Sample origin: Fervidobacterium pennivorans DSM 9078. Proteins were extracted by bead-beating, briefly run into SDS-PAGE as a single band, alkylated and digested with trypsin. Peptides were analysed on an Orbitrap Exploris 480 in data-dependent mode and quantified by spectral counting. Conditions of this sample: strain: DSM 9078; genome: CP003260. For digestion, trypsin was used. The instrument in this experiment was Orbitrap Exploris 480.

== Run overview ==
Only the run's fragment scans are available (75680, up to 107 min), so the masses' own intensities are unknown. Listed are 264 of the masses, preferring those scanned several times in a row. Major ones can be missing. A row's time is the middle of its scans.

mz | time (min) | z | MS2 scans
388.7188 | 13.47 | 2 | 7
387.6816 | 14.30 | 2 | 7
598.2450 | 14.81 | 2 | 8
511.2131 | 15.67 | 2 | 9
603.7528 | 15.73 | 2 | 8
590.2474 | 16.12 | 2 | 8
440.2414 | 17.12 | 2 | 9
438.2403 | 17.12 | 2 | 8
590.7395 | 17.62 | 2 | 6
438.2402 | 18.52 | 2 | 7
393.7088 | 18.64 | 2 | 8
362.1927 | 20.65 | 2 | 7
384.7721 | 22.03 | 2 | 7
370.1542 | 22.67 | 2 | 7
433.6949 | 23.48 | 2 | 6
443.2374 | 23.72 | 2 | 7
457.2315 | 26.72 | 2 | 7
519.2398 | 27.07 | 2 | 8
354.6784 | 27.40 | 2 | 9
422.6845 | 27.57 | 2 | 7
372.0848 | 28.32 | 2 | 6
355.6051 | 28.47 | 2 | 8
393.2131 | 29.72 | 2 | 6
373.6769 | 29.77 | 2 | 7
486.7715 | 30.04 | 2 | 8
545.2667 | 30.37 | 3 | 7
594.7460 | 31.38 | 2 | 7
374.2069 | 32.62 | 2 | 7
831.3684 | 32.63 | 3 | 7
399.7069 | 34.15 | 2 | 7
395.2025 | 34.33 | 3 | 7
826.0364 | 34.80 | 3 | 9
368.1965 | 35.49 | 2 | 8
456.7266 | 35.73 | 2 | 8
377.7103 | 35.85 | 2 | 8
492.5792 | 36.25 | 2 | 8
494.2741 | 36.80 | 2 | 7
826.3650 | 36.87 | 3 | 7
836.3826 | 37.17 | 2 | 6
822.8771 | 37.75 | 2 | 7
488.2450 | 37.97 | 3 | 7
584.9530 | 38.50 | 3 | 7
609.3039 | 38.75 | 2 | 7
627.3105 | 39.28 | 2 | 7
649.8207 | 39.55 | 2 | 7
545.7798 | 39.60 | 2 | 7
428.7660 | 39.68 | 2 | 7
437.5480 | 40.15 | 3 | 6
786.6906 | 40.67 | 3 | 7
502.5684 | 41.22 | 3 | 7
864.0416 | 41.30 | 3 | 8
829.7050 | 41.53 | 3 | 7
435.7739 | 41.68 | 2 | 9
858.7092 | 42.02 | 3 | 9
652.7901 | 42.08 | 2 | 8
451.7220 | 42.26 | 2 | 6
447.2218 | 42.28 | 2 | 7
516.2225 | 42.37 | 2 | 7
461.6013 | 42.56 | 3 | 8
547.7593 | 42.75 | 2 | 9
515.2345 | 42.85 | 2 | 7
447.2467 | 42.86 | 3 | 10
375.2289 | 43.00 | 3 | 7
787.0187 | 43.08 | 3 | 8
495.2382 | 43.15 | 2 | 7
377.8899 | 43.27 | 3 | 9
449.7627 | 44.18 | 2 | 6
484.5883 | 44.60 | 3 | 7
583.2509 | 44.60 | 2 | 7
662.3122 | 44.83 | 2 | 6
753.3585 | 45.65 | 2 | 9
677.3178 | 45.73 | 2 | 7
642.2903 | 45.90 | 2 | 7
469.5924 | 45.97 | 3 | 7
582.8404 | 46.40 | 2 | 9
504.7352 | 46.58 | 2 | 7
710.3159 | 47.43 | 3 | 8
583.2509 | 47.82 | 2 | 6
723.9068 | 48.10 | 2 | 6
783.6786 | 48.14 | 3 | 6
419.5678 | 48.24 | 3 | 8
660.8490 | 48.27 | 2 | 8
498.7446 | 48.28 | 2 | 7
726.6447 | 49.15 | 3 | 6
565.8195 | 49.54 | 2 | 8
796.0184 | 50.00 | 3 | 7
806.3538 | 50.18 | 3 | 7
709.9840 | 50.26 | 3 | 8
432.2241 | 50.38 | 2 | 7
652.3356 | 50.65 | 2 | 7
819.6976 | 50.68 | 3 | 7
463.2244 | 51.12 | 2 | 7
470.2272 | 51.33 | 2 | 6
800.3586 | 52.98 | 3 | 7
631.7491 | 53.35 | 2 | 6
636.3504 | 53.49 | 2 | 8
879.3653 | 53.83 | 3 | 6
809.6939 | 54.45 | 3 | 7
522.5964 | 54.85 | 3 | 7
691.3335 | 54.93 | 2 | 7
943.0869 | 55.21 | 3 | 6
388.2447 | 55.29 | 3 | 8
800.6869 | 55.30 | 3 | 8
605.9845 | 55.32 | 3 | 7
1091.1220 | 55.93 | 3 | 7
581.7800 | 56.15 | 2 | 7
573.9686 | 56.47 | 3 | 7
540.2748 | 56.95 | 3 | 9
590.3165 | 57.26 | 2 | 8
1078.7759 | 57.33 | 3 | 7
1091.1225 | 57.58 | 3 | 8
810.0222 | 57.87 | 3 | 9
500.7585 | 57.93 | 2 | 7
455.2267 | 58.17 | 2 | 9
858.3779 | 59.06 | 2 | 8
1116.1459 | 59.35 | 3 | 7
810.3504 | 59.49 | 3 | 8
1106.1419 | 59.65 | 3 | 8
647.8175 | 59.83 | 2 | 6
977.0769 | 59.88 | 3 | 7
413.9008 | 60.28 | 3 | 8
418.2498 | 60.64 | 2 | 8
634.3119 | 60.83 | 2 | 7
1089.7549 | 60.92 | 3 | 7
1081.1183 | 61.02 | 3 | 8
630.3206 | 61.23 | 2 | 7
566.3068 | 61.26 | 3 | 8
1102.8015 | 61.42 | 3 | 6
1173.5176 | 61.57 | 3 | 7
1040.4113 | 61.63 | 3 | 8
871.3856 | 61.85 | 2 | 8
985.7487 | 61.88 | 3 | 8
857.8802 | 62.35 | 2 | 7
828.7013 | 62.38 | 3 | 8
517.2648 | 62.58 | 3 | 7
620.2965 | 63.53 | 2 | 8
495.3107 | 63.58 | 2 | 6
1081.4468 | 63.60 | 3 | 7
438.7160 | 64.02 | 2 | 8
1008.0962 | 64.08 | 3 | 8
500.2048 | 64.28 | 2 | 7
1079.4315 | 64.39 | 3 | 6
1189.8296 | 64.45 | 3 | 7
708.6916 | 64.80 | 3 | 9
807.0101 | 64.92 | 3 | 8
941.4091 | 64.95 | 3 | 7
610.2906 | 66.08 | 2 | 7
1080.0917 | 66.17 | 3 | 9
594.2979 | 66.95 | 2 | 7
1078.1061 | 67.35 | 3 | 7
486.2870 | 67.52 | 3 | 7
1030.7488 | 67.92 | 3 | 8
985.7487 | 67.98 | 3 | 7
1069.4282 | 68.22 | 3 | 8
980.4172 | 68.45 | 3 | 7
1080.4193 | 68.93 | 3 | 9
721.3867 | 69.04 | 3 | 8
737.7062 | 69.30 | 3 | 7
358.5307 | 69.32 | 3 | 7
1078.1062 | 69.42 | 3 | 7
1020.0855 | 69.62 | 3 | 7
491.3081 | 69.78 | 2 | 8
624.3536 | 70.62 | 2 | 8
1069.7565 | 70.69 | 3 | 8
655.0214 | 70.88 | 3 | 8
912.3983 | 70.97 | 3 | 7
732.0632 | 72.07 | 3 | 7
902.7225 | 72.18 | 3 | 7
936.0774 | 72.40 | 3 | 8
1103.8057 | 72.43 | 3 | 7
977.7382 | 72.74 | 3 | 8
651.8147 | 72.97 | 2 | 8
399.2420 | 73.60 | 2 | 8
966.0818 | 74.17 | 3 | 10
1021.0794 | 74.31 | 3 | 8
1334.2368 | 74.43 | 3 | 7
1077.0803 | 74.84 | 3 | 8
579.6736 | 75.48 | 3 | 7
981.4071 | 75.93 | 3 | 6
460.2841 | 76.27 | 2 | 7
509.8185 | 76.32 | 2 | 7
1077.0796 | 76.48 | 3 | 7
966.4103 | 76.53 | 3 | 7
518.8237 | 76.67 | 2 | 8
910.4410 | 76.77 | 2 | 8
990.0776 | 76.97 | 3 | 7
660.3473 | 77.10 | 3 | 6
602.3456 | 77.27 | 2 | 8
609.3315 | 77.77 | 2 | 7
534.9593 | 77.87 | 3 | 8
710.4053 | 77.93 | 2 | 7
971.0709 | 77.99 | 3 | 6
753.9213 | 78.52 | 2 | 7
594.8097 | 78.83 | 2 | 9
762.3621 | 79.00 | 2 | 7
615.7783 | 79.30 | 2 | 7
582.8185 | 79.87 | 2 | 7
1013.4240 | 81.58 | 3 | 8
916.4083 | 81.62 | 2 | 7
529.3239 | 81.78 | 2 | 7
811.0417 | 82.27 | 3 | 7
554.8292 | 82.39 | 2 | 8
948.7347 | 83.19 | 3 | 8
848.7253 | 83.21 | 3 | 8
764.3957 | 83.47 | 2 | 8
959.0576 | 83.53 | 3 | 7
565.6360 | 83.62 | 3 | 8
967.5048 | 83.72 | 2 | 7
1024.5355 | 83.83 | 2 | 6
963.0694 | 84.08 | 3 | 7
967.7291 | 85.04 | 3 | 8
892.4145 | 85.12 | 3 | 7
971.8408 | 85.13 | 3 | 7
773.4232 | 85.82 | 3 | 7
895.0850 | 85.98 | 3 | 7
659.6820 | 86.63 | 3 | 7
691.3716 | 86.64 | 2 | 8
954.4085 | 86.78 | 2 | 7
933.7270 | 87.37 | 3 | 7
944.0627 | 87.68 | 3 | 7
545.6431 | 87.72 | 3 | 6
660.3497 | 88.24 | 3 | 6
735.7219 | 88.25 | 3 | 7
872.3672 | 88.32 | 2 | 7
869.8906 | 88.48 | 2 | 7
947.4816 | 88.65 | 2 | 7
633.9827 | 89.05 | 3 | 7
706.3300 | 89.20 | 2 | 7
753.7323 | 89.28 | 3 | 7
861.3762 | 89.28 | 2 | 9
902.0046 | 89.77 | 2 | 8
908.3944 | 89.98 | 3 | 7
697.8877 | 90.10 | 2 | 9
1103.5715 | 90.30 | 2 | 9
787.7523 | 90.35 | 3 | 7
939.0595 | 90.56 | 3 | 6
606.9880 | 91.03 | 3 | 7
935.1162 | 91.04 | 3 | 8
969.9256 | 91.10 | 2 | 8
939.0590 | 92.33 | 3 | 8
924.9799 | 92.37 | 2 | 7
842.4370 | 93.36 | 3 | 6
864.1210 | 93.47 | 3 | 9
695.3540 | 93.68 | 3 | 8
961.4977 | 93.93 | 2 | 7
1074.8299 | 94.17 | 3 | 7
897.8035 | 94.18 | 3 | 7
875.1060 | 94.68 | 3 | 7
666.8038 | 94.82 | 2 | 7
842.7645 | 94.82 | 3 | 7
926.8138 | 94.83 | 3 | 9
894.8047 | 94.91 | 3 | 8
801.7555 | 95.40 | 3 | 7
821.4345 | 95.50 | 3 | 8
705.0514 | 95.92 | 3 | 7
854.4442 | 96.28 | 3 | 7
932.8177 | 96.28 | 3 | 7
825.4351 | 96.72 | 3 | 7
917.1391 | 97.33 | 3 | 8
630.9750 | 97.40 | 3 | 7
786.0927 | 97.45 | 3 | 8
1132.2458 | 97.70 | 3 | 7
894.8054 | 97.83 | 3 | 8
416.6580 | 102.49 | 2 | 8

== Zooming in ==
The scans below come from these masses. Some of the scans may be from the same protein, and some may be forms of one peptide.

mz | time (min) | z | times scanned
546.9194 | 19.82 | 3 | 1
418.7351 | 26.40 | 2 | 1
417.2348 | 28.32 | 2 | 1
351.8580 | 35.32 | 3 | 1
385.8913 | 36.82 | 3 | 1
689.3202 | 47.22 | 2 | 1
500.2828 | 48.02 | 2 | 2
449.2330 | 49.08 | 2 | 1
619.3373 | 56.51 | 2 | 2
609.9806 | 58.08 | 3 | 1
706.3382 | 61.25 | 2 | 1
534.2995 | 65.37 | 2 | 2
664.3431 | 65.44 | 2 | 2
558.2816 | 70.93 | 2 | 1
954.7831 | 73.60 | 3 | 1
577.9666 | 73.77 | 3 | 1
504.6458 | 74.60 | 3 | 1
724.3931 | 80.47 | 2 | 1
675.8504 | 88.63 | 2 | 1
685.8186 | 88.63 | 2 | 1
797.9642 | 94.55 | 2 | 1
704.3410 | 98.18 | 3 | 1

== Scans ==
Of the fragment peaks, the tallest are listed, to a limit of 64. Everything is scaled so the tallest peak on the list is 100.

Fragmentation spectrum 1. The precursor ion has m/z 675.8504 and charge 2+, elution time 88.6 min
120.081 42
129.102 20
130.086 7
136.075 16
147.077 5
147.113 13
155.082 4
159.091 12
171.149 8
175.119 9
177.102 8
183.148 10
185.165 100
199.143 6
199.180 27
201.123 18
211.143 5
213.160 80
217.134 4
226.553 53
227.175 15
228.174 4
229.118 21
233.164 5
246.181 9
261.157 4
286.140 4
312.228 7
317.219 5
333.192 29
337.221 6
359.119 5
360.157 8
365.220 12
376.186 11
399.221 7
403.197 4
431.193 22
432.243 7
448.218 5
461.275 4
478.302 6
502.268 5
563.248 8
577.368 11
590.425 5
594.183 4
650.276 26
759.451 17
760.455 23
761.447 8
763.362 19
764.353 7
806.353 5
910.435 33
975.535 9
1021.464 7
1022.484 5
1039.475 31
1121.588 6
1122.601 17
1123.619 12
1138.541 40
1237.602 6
Proposed sequence: IVVEFLSDDWK 99%
Peak labels: 120.081: imm. F; 129.102: y1-18; 130.086: y1-17; 147.113: y1; 159.091: imm. W; 171.149: internal-VV-28; 185.165: a2; 199.143: internal-VV; 201.123: internal-LS; 213.160: b2; 229.118: internal-VE; 233.164: internal-FL-28; 261.157: internal-FL; 312.228: b3; 333.192: y2; 376.186: internal-VEF; 431.193: y3-17; 448.218: y3; 563.248: y4; 650.276: y5; 763.362: y6; 910.435: y7; 1021.464: y8-18; 1039.475: y8; 1138.541: y9; 1237.602: y10

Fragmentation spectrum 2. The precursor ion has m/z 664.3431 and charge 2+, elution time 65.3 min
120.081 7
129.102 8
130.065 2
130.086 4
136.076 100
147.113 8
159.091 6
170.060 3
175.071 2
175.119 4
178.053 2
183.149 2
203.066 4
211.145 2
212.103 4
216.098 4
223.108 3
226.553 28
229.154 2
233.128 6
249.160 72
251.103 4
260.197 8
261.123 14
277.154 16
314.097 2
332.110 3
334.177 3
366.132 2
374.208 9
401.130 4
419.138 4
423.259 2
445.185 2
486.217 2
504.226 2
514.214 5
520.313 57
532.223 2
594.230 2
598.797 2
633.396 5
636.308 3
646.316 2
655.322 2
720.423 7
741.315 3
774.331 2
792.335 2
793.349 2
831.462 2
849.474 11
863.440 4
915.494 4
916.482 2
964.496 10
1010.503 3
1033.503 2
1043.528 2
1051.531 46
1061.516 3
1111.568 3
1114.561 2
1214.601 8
Proposed sequence: LYSDESLPYIK 99%
Peak labels: 129.102: y1-18; 130.086: y1-17; 136.076: imm. Y; 147.113: y1; 175.071: internal-SD-28; 183.149: internal-LP-28; 203.066: internal-SD; 211.145: internal-LP; 223.108: internal-YS-28; 233.128: internal-PY-28; 249.160: a2; 251.103: internal-YS; 260.197: y2; 261.123: internal-PY; 277.154: b2; 314.097: internal-SDE-18; 332.110: internal-SDE; 366.132: internal-YSD; 374.208: internal-LPY; 419.138: internal-SDES; 423.259: y3; 520.313: y4; 598.797: y10-18^2; 633.396: y5; 720.423: y6; 831.462: y7-18; 849.474: y7; 964.496: y8; 1051.531: y9; 1214.601: y10

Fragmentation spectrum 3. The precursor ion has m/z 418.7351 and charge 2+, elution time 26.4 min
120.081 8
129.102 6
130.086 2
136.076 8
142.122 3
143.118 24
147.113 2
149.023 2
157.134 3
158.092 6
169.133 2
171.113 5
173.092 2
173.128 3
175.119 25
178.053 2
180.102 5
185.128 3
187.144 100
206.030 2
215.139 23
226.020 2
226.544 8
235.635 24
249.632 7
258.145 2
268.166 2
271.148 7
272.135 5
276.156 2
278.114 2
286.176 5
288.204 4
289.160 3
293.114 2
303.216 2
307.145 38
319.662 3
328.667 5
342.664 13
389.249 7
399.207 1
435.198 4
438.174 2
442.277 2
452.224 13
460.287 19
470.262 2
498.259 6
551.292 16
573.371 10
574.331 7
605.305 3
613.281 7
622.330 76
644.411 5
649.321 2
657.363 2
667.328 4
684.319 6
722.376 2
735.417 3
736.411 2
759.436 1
Proposed sequence: TLAVYNR 99%
Peak labels: 136.076: imm. Y; 143.118: internal-AV-28; 157.134: internal-LA-28; 158.092: y1-17; 171.113: internal-AV; 175.119: y1; 185.128: internal-LA; 187.144: a2; 215.139: b2; 268.166: b3-18; 272.135: y2-17; 278.114: internal-YN; 286.176: b3; 289.160: y2; 435.198: y3-17; 452.224: y3; 551.292: y4; 605.305: y5-17; 622.330: y5; 735.417: y6

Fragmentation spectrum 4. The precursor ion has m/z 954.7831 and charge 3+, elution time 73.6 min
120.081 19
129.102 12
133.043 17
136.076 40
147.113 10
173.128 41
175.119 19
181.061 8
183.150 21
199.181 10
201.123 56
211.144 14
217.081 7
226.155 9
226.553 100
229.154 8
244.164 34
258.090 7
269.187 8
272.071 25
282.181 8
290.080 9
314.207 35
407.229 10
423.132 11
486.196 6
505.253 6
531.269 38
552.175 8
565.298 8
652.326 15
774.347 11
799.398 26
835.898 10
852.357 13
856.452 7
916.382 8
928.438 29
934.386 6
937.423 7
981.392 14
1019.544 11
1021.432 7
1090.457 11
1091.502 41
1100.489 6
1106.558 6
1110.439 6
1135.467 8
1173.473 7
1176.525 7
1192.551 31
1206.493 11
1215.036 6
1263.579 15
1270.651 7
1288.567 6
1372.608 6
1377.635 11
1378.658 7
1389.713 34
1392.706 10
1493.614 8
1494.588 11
Proposed sequence: SLIIDGKEYSYSENATYEFSGTYPK 99%
Peak labels: 120.081: imm. F; 129.102: y1-18; 136.076: imm. Y; 147.113: y1; 173.128: a2; 201.123: b2; 217.081: internal-SE; 226.155: y2-18; 244.164: y2; 314.207: b3; 407.229: y3; 565.298: y5; 652.326: y6; 799.398: y7; 835.898: b15^2; 928.438: y8; 1019.544: b9; 1091.502: y9; 1192.551: y10; 1263.579: y11; 1377.635: y12

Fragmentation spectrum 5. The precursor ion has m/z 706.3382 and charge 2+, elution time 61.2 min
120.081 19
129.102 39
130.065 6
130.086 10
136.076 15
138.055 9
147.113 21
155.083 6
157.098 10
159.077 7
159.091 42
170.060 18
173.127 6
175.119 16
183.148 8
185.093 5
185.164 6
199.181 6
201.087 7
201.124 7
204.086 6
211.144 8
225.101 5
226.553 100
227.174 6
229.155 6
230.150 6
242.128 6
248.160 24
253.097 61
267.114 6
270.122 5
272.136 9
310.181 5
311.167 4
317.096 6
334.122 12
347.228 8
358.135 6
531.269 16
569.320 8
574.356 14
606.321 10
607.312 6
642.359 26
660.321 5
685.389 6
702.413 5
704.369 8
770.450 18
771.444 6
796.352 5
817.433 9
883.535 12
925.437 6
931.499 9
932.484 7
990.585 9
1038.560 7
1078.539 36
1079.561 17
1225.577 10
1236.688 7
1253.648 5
Proposed sequence: WM(ox)FNDQGGIVTK 99%
Peak labels: 120.081: imm. F; 129.102: y1-18; 130.086: y1-17; 147.113: y1; 159.091: imm. W; 230.150: y2-18; 248.160: y2; 270.122: b2-64; 334.122: b2; 347.228: y3; 358.135: internal-NDQ; 531.269: y10-17^2; 574.356: y6; 685.389: y7-17; 702.413: y7; 817.433: y8; 1078.539: y10; 1225.577: y11

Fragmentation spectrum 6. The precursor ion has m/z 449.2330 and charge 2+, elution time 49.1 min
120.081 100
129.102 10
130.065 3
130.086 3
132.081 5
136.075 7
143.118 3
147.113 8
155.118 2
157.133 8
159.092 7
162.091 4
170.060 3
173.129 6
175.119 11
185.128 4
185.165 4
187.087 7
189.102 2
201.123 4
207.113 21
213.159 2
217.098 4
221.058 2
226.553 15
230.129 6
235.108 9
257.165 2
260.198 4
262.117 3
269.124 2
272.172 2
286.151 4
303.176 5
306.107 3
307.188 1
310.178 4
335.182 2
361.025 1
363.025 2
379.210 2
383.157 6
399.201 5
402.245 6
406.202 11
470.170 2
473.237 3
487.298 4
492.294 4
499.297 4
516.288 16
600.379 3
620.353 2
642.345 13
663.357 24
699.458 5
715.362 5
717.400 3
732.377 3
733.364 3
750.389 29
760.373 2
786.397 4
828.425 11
Proposed sequence: FSFNVQR 99%
Peak labels: 120.081: imm. F; 175.119: y1; 207.113: a2; 217.098: b2-18; 235.108: b2; 262.117: internal-FN; 286.151: y2-17; 303.176: y2; 402.245: y3; 516.288: y4; 663.357: y5; 732.377: y6-18; 733.364: y6-17; 750.389: y6

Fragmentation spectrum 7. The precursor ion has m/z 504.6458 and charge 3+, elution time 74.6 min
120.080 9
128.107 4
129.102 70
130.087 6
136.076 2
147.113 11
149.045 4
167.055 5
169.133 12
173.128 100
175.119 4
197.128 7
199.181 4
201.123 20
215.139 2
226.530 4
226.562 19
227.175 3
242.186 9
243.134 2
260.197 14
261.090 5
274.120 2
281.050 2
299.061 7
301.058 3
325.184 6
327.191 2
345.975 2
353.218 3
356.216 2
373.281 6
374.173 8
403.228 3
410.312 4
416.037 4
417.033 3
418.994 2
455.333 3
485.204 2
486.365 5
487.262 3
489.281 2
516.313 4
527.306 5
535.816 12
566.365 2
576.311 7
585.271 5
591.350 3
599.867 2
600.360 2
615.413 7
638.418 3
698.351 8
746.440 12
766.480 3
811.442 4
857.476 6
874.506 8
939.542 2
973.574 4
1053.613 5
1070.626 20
Proposed sequence: SLLKPVQMEIILK 99%
Peak labels: 129.102: y1-18; 130.087: y1-17; 147.113: y1; 169.133: internal-PV-28; 173.128: a2; 197.128: internal-PV; 199.181: internal-LL-28; 201.123: b2; 215.139: internal-EI-28; 227.175: internal-LL; 242.186: y2-18; 243.134: internal-EI; 260.197: y2; 261.090: internal-ME; 325.184: internal-PVQ; 356.216: internal-EII; 373.281: y3; 374.173: internal-MEI; 486.365: y4; 487.262: internal-MEII; 527.306: y9-17^2; 535.816: y9^2; 585.271: internal-PVQME; 591.350: y10-17^2; 599.867: y10^2; 615.413: y5; 638.418: b6; 698.351: internal-PVQMEI; 766.480: b7; 857.476: y7-17; 874.506: y7; 973.574: y8; 1070.626: y9

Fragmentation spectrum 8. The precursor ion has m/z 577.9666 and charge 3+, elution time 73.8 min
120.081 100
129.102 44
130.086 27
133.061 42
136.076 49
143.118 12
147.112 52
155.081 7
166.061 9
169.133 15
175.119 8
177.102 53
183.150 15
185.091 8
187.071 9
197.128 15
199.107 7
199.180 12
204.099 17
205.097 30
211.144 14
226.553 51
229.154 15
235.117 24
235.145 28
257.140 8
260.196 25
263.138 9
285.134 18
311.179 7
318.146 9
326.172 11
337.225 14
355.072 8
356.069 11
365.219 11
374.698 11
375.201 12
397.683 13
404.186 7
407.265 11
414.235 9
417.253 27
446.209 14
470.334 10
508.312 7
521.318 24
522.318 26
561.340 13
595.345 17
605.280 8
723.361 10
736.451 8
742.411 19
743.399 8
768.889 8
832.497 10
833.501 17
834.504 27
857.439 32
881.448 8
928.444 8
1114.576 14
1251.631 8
Proposed sequence: VPHFHSGIDFSTFLK 99%
Peak labels: 120.081: imm. F; 129.102: y1-18; 130.086: y1-17; 147.112: y1; 169.133: a2; 197.128: b2; 260.196: y2; 407.265: y3; 508.312: y4; 595.345: y5; 742.411: y6; 857.439: y7; 1114.576: y10; 1251.631: y11

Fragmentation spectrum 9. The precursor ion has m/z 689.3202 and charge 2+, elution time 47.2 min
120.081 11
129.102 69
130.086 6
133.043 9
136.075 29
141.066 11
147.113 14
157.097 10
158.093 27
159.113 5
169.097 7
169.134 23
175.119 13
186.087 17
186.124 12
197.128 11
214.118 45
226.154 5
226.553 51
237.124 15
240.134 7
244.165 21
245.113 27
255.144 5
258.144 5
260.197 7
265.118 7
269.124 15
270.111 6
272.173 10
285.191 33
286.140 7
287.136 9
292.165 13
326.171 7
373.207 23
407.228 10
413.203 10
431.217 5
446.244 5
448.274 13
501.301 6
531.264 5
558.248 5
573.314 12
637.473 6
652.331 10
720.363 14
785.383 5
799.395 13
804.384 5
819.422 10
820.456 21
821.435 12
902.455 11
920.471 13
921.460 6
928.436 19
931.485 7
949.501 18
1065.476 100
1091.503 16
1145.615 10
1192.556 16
Relative to scan 4, the neutral mass is about 1484.70 Da lighter. Shared peaks include that scan's y1, y2, y3, y6, y7, y8, y9 and y10.
Proposed sequence: NATYEFSGTYPK 99%
Peak labels: 120.081: imm. F; 129.102: y1-18; 130.086: y1-17; 136.075: imm. Y; 147.113: y1; 158.093: a2; 186.087: b2; 226.154: y2-18; 244.165: y2; 269.124: b3-18; 270.111: b3-17; 287.136: b3; 407.228: y3; 652.331: y6; 799.395: y7; 928.436: y8; 1091.503: y9; 1192.556: y10

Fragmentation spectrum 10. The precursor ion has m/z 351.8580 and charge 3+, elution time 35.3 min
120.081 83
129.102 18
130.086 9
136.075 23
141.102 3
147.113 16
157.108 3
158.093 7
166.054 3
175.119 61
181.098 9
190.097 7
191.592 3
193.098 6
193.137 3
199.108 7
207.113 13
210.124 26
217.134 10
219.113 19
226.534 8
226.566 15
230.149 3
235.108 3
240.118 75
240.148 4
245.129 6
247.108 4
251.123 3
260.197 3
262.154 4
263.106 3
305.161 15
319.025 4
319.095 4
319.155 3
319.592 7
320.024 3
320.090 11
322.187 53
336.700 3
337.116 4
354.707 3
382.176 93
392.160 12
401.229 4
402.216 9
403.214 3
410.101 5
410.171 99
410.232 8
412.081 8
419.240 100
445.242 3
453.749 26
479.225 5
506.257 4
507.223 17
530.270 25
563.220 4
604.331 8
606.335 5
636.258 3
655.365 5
Proposed sequence: FSFNVQRR 90%
Peak labels: 120.081: imm. F; 157.108: y1-18; 158.093: y1-17; 175.119: y1; 207.113: a2; 235.108: b2; 336.700: y5^2; 382.176: b3; 410.232: y6^2; 453.749: y7^2; 655.365: y5-17

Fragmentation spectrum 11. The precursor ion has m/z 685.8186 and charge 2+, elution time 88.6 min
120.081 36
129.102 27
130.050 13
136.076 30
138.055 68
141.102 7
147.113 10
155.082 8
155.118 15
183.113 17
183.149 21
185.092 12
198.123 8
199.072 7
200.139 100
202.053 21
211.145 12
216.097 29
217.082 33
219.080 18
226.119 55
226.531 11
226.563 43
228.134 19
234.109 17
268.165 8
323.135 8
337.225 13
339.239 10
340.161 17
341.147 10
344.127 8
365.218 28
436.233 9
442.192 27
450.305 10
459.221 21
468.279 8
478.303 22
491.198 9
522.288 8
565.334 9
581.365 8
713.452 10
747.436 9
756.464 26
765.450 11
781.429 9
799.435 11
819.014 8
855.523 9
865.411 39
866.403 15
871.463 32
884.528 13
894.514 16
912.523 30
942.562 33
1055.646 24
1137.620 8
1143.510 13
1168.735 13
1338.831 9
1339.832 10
Proposed sequence: NIYDPMDFIDK 90%
Peak labels: 120.081: imm. F; 129.102: y1-18; 136.076: imm. Y; 147.113: y1; 200.139: a2; 228.134: b2; 344.127: internal-DPM; 491.198: internal-PMDF; 522.288: y4; 865.411: y7; 1143.510: y9

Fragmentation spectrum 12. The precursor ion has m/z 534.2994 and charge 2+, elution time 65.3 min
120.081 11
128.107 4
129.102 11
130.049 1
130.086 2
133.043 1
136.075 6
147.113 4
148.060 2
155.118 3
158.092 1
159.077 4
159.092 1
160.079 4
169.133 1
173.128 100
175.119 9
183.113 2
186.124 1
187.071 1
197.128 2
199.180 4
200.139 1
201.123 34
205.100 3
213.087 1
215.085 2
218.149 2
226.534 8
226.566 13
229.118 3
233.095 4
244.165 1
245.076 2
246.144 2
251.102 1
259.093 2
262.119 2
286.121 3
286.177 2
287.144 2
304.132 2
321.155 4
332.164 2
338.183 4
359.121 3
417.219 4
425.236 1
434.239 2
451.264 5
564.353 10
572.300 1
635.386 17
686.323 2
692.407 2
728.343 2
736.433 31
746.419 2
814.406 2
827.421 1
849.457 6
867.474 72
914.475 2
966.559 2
Proposed sequence: TVMTALIYR 99%
Peak labels: 136.075: imm. Y; 158.092: y1-17; 173.128: a2; 175.119: y1; 183.113: b2-18; 201.123: b2; 205.100: internal-MT-28; 215.085: internal-MT-18; 233.095: internal-MT; 286.121: internal-MTA-18; 286.177: internal-TAL; 304.132: internal-MTA; 321.155: y2-17; 332.164: b3; 338.183: y2; 417.219: internal-MTAL; 425.236: y7-18^2; 434.239: y7^2; 451.264: y3; 564.353: y4; 635.386: y5; 736.433: y6; 849.457: y7-18; 867.474: y7

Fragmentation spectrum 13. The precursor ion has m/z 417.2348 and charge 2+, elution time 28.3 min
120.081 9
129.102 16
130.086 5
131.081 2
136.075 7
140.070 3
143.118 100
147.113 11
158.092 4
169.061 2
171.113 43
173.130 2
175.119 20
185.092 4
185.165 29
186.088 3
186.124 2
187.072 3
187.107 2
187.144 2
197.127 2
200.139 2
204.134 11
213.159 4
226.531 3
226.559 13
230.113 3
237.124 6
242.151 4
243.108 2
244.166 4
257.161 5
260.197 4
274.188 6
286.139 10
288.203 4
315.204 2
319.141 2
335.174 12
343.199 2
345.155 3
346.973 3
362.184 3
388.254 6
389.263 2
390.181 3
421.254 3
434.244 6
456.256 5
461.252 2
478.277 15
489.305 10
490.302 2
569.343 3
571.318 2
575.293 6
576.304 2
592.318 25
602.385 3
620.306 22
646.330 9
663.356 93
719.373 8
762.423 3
Proposed sequence: AVANGFVR 99%
Peak labels: 120.081: imm. F; 143.118: a2; 158.092: y1-17; 171.113: b2; 175.119: y1; 186.088: internal-AN; 242.151: b3; 243.108: internal-ANG; 257.161: y2-17; 274.188: y2; 319.141: internal-NGF; 421.254: y3; 461.252: y4-17; 478.277: y4; 575.293: y5-17; 592.318: y5; 646.330: y6-17; 663.356: y6; 762.423: y7

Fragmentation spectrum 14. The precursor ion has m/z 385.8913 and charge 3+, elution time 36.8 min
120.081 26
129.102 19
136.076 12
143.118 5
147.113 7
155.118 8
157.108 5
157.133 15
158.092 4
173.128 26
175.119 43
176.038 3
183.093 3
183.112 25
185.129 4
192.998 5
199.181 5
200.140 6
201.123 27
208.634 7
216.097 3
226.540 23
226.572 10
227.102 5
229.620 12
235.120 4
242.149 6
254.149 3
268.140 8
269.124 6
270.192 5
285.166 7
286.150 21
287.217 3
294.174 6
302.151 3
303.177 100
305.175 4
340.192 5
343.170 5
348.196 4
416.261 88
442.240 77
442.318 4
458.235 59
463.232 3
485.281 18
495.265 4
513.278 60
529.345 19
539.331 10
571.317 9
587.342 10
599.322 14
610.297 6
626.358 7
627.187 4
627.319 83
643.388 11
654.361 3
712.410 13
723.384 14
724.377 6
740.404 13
Proposed sequence: RIDGANLLQR 99%
Peak labels: 157.108: y1-18; 158.092: y1-17; 175.119: y1; 208.634: y3^2; 242.149: internal-LQ; 270.192: b2; 285.166: y2-18; 286.150: y2-17; 303.177: y2; 416.261: y3; 442.240: b4; 485.281: a5; 495.265: b5-18; 513.278: b5; 529.345: y4; 599.322: a6; 610.297: b6-17; 626.358: y5-17; 627.319: b6; 643.388: y5; 712.410: a7; 723.384: b7-17; 740.404: b7

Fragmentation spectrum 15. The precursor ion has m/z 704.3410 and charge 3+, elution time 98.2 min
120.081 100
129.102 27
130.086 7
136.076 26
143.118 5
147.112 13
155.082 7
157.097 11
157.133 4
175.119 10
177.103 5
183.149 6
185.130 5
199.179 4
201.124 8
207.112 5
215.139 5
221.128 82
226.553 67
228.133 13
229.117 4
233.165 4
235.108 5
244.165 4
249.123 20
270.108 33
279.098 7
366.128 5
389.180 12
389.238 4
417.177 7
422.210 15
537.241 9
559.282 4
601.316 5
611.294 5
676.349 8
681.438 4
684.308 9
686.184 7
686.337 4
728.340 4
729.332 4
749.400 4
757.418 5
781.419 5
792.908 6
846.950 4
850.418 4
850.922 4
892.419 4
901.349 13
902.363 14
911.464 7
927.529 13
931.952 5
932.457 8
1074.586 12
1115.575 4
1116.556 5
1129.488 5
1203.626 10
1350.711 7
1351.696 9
Proposed sequence: TFYDSFFEFGLRPDIEK 99%
Peak labels: 120.081: imm. F; 129.102: y1-18; 130.086: y1-17; 136.076: imm. Y; 147.112: y1; 201.124: internal-DI-28; 207.112: internal-SF-28; 221.128: a2; 229.117: internal-DI; 235.108: internal-SF; 249.123: b2; 279.098: internal-YD; 366.128: internal-YDS; 389.238: y3; 601.316: y5; 749.400: y12^2; 757.418: y6; 792.908: y13^2; 850.418: y14^2; 850.922: y14^2+i; 927.529: y8; 931.952: y15^2; 932.457: y15^2+i; 1074.586: y9; 1203.626: y10; 1350.711: y11

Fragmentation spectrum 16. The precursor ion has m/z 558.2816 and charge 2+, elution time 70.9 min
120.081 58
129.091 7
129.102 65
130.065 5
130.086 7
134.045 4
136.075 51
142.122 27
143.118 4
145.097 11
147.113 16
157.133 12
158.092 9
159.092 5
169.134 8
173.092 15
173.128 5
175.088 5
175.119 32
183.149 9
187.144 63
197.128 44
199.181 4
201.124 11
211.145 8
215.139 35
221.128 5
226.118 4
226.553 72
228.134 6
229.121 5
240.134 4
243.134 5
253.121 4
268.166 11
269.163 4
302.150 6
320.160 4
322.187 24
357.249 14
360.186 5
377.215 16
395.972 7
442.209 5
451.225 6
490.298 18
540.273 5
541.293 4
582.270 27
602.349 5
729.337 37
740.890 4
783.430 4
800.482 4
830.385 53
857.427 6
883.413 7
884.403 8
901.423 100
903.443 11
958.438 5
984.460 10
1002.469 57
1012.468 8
Proposed sequence: ITATFMEFR 99%
Peak labels: 120.081: imm. F; 145.097: internal-TA-28; 158.092: y1-17; 173.092: internal-TA; 175.119: y1; 187.144: a2; 197.128: b2-18; 215.139: b2; 268.166: b3-18; 302.150: internal-ATF-18; 320.160: internal-ATF; 322.187: y2; 442.209: y7-18^2; 451.225: y3; 582.270: y4; 729.337: y5; 830.385: y6; 883.413: y7-18; 884.403: y7-17; 901.423: y7; 984.460: y8-18; 1002.469: y8

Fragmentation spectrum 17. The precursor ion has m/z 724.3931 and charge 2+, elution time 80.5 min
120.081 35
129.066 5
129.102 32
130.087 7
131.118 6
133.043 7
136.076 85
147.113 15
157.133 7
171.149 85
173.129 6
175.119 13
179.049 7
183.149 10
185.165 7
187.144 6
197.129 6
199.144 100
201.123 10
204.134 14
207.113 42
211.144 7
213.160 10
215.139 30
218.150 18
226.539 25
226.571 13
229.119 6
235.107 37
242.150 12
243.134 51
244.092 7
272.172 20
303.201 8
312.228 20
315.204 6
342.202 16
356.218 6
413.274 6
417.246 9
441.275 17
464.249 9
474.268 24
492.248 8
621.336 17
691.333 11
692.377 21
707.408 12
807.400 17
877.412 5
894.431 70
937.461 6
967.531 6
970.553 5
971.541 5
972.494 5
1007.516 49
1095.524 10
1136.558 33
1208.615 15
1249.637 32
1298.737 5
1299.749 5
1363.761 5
Proposed sequence: VVLEISDAFGNVGK 99%
Peak labels: 120.081: imm. F; 129.102: y1-18; 130.087: y1-17; 147.113: y1; 171.149: a2; 173.129: internal-IS-28; 185.165: internal-VL-28; 199.144: b2; 201.123: internal-IS; 204.134: y2; 213.160: internal-VL; 215.139: internal-LE-28; 243.134: internal-LE; 303.201: y3; 312.228: b3; 342.202: internal-VLE; 356.218: internal-LEI; 413.274: a4; 417.246: y4; 441.275: b4; 474.268: y5; 621.336: y6; 692.377: y7; 807.400: y8; 877.412: y9-17; 894.431: y9; 1007.516: y10; 1136.558: y11; 1249.637: y12

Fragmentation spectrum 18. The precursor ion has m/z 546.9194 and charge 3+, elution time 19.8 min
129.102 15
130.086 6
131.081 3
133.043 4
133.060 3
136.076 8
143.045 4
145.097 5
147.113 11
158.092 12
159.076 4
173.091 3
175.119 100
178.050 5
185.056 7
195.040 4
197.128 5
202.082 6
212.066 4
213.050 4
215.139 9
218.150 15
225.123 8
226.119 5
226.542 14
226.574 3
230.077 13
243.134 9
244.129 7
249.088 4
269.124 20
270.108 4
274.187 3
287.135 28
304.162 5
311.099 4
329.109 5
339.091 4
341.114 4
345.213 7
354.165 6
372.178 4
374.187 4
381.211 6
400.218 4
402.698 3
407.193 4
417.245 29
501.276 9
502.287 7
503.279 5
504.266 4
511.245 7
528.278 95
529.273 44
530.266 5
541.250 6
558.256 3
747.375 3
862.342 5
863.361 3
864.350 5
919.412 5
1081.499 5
Proposed sequence: TGEAAQPHC(cam)HFEVR 90%
Peak labels: 131.081: a2; 133.043: imm. C(cam); 158.092: y1-17; 159.076: b2; 175.119: y1; 270.108: b3-18; 274.187: y2; 541.250: y8^2; 558.256: b6; 1081.499: y8

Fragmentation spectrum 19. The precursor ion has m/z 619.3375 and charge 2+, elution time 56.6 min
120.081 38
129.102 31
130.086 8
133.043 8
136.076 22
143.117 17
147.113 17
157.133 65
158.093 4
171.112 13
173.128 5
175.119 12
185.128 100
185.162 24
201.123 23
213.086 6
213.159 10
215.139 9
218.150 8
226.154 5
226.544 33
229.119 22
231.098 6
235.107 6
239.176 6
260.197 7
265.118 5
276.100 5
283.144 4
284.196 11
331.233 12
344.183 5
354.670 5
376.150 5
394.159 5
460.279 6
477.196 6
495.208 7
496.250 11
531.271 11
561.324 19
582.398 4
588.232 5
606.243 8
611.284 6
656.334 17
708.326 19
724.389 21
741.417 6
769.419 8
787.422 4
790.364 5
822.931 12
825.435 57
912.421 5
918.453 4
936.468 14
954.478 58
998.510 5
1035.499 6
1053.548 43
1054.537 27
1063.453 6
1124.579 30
Proposed sequence: IAVETYTELAK 99%
Peak labels: 129.102: y1-18; 130.086: y1-17; 136.076: imm. Y; 143.117: internal-AV-28; 147.113: y1; 157.133: a2; 171.112: internal-AV; 185.128: b2; 201.123: y2-17; 213.086: internal-ET-18; 218.150: y2; 229.119: internal-VE; 231.098: internal-ET; 265.118: internal-TY; 284.196: b3; 331.233: y3; 344.183: internal-TEL; 376.150: internal-ETY-18; 394.159: internal-ETY; 460.279: y4; 495.208: internal-ETYT; 561.324: y5; 724.389: y6; 825.435: y7; 936.468: y8-18; 954.478: y8; 1053.548: y9; 1124.579: y10

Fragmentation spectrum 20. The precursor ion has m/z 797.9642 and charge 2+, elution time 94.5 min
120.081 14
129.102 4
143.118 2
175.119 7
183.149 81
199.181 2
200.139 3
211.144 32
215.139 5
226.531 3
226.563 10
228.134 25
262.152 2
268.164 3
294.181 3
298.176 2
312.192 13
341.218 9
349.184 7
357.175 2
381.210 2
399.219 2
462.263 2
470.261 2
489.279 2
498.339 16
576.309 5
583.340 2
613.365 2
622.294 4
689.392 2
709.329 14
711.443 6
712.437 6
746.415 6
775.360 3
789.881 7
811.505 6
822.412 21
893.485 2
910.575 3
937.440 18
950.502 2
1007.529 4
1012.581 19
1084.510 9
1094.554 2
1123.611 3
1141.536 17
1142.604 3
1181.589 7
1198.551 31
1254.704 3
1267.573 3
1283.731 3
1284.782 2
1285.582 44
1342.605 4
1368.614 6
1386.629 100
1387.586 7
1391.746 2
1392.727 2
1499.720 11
Proposed sequence: LNIIEPGFPILGSPK 90%
Peak labels: 120.081: imm. F; 129.102: y1-18; 200.139: a2; 228.134: b2; 341.218: b3; 583.340: b5; 711.443: y7; 1012.581: y10; 1123.611: y11-18; 1254.704: y12

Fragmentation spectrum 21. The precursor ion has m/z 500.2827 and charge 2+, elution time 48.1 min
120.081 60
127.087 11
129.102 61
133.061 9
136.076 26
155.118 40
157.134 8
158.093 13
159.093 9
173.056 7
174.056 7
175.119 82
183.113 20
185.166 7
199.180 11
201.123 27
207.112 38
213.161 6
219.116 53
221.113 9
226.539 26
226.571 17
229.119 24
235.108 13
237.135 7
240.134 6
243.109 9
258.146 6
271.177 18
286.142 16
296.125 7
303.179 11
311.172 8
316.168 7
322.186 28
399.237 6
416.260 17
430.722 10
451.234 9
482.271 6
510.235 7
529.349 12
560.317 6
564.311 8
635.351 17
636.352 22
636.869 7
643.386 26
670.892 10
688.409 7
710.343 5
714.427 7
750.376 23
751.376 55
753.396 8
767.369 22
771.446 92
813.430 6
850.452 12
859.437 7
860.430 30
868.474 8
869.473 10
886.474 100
Relative to scan 14, the neutral mass is about 156.10 Da lighter. The peaks in common include that scan's y1, y2, y3, y4 and y5. Moved by the same mass: that scan's b4 to 286.142 (b3 here).
Proposed sequence: IDGANLLQR 99%
Peak labels: 158.093: y1-17; 175.119: y1; 201.123: a2; 229.119: b2; 243.109: internal-GAN; 258.146: a3; 286.142: b3; 303.179: y2; 399.237: y3-17; 416.260: y3; 529.349: y4; 643.386: y5; 714.427: y6; 771.446: y7; 868.474: y8-18; 886.474: y8
Likely co-fragmented peptide: M(ox)VDAIEFR, 2+, precursor 498.74. Ions: 322.186: y2; 451.234: y3; 564.311: y4; 635.351: y5; 750.376: y6

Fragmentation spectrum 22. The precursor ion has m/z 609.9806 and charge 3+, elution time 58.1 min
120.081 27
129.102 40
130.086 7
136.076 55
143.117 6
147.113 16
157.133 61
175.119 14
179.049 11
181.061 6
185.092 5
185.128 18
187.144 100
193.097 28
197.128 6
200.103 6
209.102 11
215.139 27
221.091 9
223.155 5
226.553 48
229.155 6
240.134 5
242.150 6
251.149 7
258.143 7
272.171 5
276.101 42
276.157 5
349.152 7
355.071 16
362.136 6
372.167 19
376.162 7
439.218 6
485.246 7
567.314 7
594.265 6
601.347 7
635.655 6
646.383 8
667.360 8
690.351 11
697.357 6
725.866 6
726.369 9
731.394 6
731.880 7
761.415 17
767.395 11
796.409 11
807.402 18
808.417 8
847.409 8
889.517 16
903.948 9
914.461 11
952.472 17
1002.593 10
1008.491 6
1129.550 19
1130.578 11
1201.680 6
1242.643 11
Proposed sequence: TLYAHLSQFAEKYEK 99%
Peak labels: 120.081: imm. F; 129.102: y1-18; 130.086: y1-17; 136.076: imm. Y; 147.113: y1; 187.144: a2; 197.128: b2-18; 215.139: b2; 258.143: y2-18; 276.157: y2; 372.167: internal-YAH; 439.218: y3; 567.314: y4; 690.351: y11^2; 725.866: y12^2; 726.369: y12^2+i; 767.395: y6; 807.402: y13^2; 914.461: p^2; 1129.550: y9; 1242.643: y10

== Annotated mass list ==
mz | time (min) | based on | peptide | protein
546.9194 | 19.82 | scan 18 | TGEAAQPHC(cam)HFEVR | Metalloendopeptidase-like membrane protein (H9UAF8)
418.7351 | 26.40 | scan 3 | TLAVYNR | Carbohydrate ABC transporter membrane protein 1, CUT1 family (H9UAV0)
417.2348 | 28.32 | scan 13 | AVANGFVR | Metalloendopeptidase-like membrane protein (H9UAF8)
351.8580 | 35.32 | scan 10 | FSFNVQRR | Metalloendopeptidase-like membrane protein (H9UAF8)
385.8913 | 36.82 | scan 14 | RIDGANLLQR | Carbohydrate ABC transporter membrane protein 1, CUT1 family (H9UAV0)
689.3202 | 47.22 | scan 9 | NATYEFSGTYPK | Metalloendopeptidase-like membrane protein (H9UAF8)
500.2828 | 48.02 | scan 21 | IDGANLLQR | Carbohydrate ABC transporter membrane protein 1, CUT1 family (H9UAV0)
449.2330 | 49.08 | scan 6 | FSFNVQR | Metalloendopeptidase-like membrane protein (H9UAF8)
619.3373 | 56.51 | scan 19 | IAVETYTELAK | Metalloendopeptidase-like membrane protein (H9UAF8)
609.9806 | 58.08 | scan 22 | TLYAHLSQFAEKYEK | Metalloendopeptidase-like membrane protein (H9UAF8)
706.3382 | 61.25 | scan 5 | WM(ox)FNDQGGIVTK | Carbohydrate ABC transporter membrane protein 1, CUT1 family (H9UAV0)
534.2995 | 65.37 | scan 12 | TVMTALIYR | Metalloendopeptidase-like membrane protein (H9UAF8)
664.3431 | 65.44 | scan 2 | LYSDESLPYIK | Metalloendopeptidase-like membrane protein (H9UAF8)
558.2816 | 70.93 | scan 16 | ITATFMEFR | Metalloendopeptidase-like membrane protein (H9UAF8)
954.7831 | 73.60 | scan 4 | SLIIDGKEYSYSENATYEFSGTYPK | Metalloendopeptidase-like membrane protein (H9UAF8)
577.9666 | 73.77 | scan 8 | VPHFHSGIDFSTFLK | Metalloendopeptidase-like membrane protein (H9UAF8)
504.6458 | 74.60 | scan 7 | SLLKPVQMEIILK | Metalloendopeptidase-like membrane protein (H9UAF8)
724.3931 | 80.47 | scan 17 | VVLEISDAFGNVGK | Metalloendopeptidase-like membrane protein (H9UAF8)
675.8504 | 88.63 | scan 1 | IVVEFLSDDWK | Metalloendopeptidase-like membrane protein (H9UAF8)
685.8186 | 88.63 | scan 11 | NIYDPMDFIDK | Metalloendopeptidase-like membrane protein (H9UAF8)
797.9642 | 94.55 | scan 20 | LNIIEPGFPILGSPK | Carbohydrate ABC transporter membrane protein 1, CUT1 family (H9UAV0)
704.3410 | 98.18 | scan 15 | TFYDSFFEFGLRPDIEK | Carbohydrate ABC transporter membrane protein 1, CUT1 family (H9UAV0)

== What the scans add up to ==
- Scans 1, 2, 4, 6, 7, 8, 9, 10, 11, 12, 13, 16, 17, 18, 19 and 22: 16 peptides of Metalloendopeptidase-like membrane protein (Ferpe_0361, H9UAF8). These scans cover residues 44-52, 57-71, 78-85, 109-123, 137-147, 160-173, 179-238, 279-287, 292-302 and 316-337 of its 337 residues.
- Scans 3, 5, 14, 15, 20 and 21: 6 peptides of Carbohydrate ABC transporter membrane protein 1, CUT1 family (Ferpe_0505, H9UAV0). These scans cover residues 33-49, 126-137, 142-156, 194-203 and 246-252 of its 295 residues.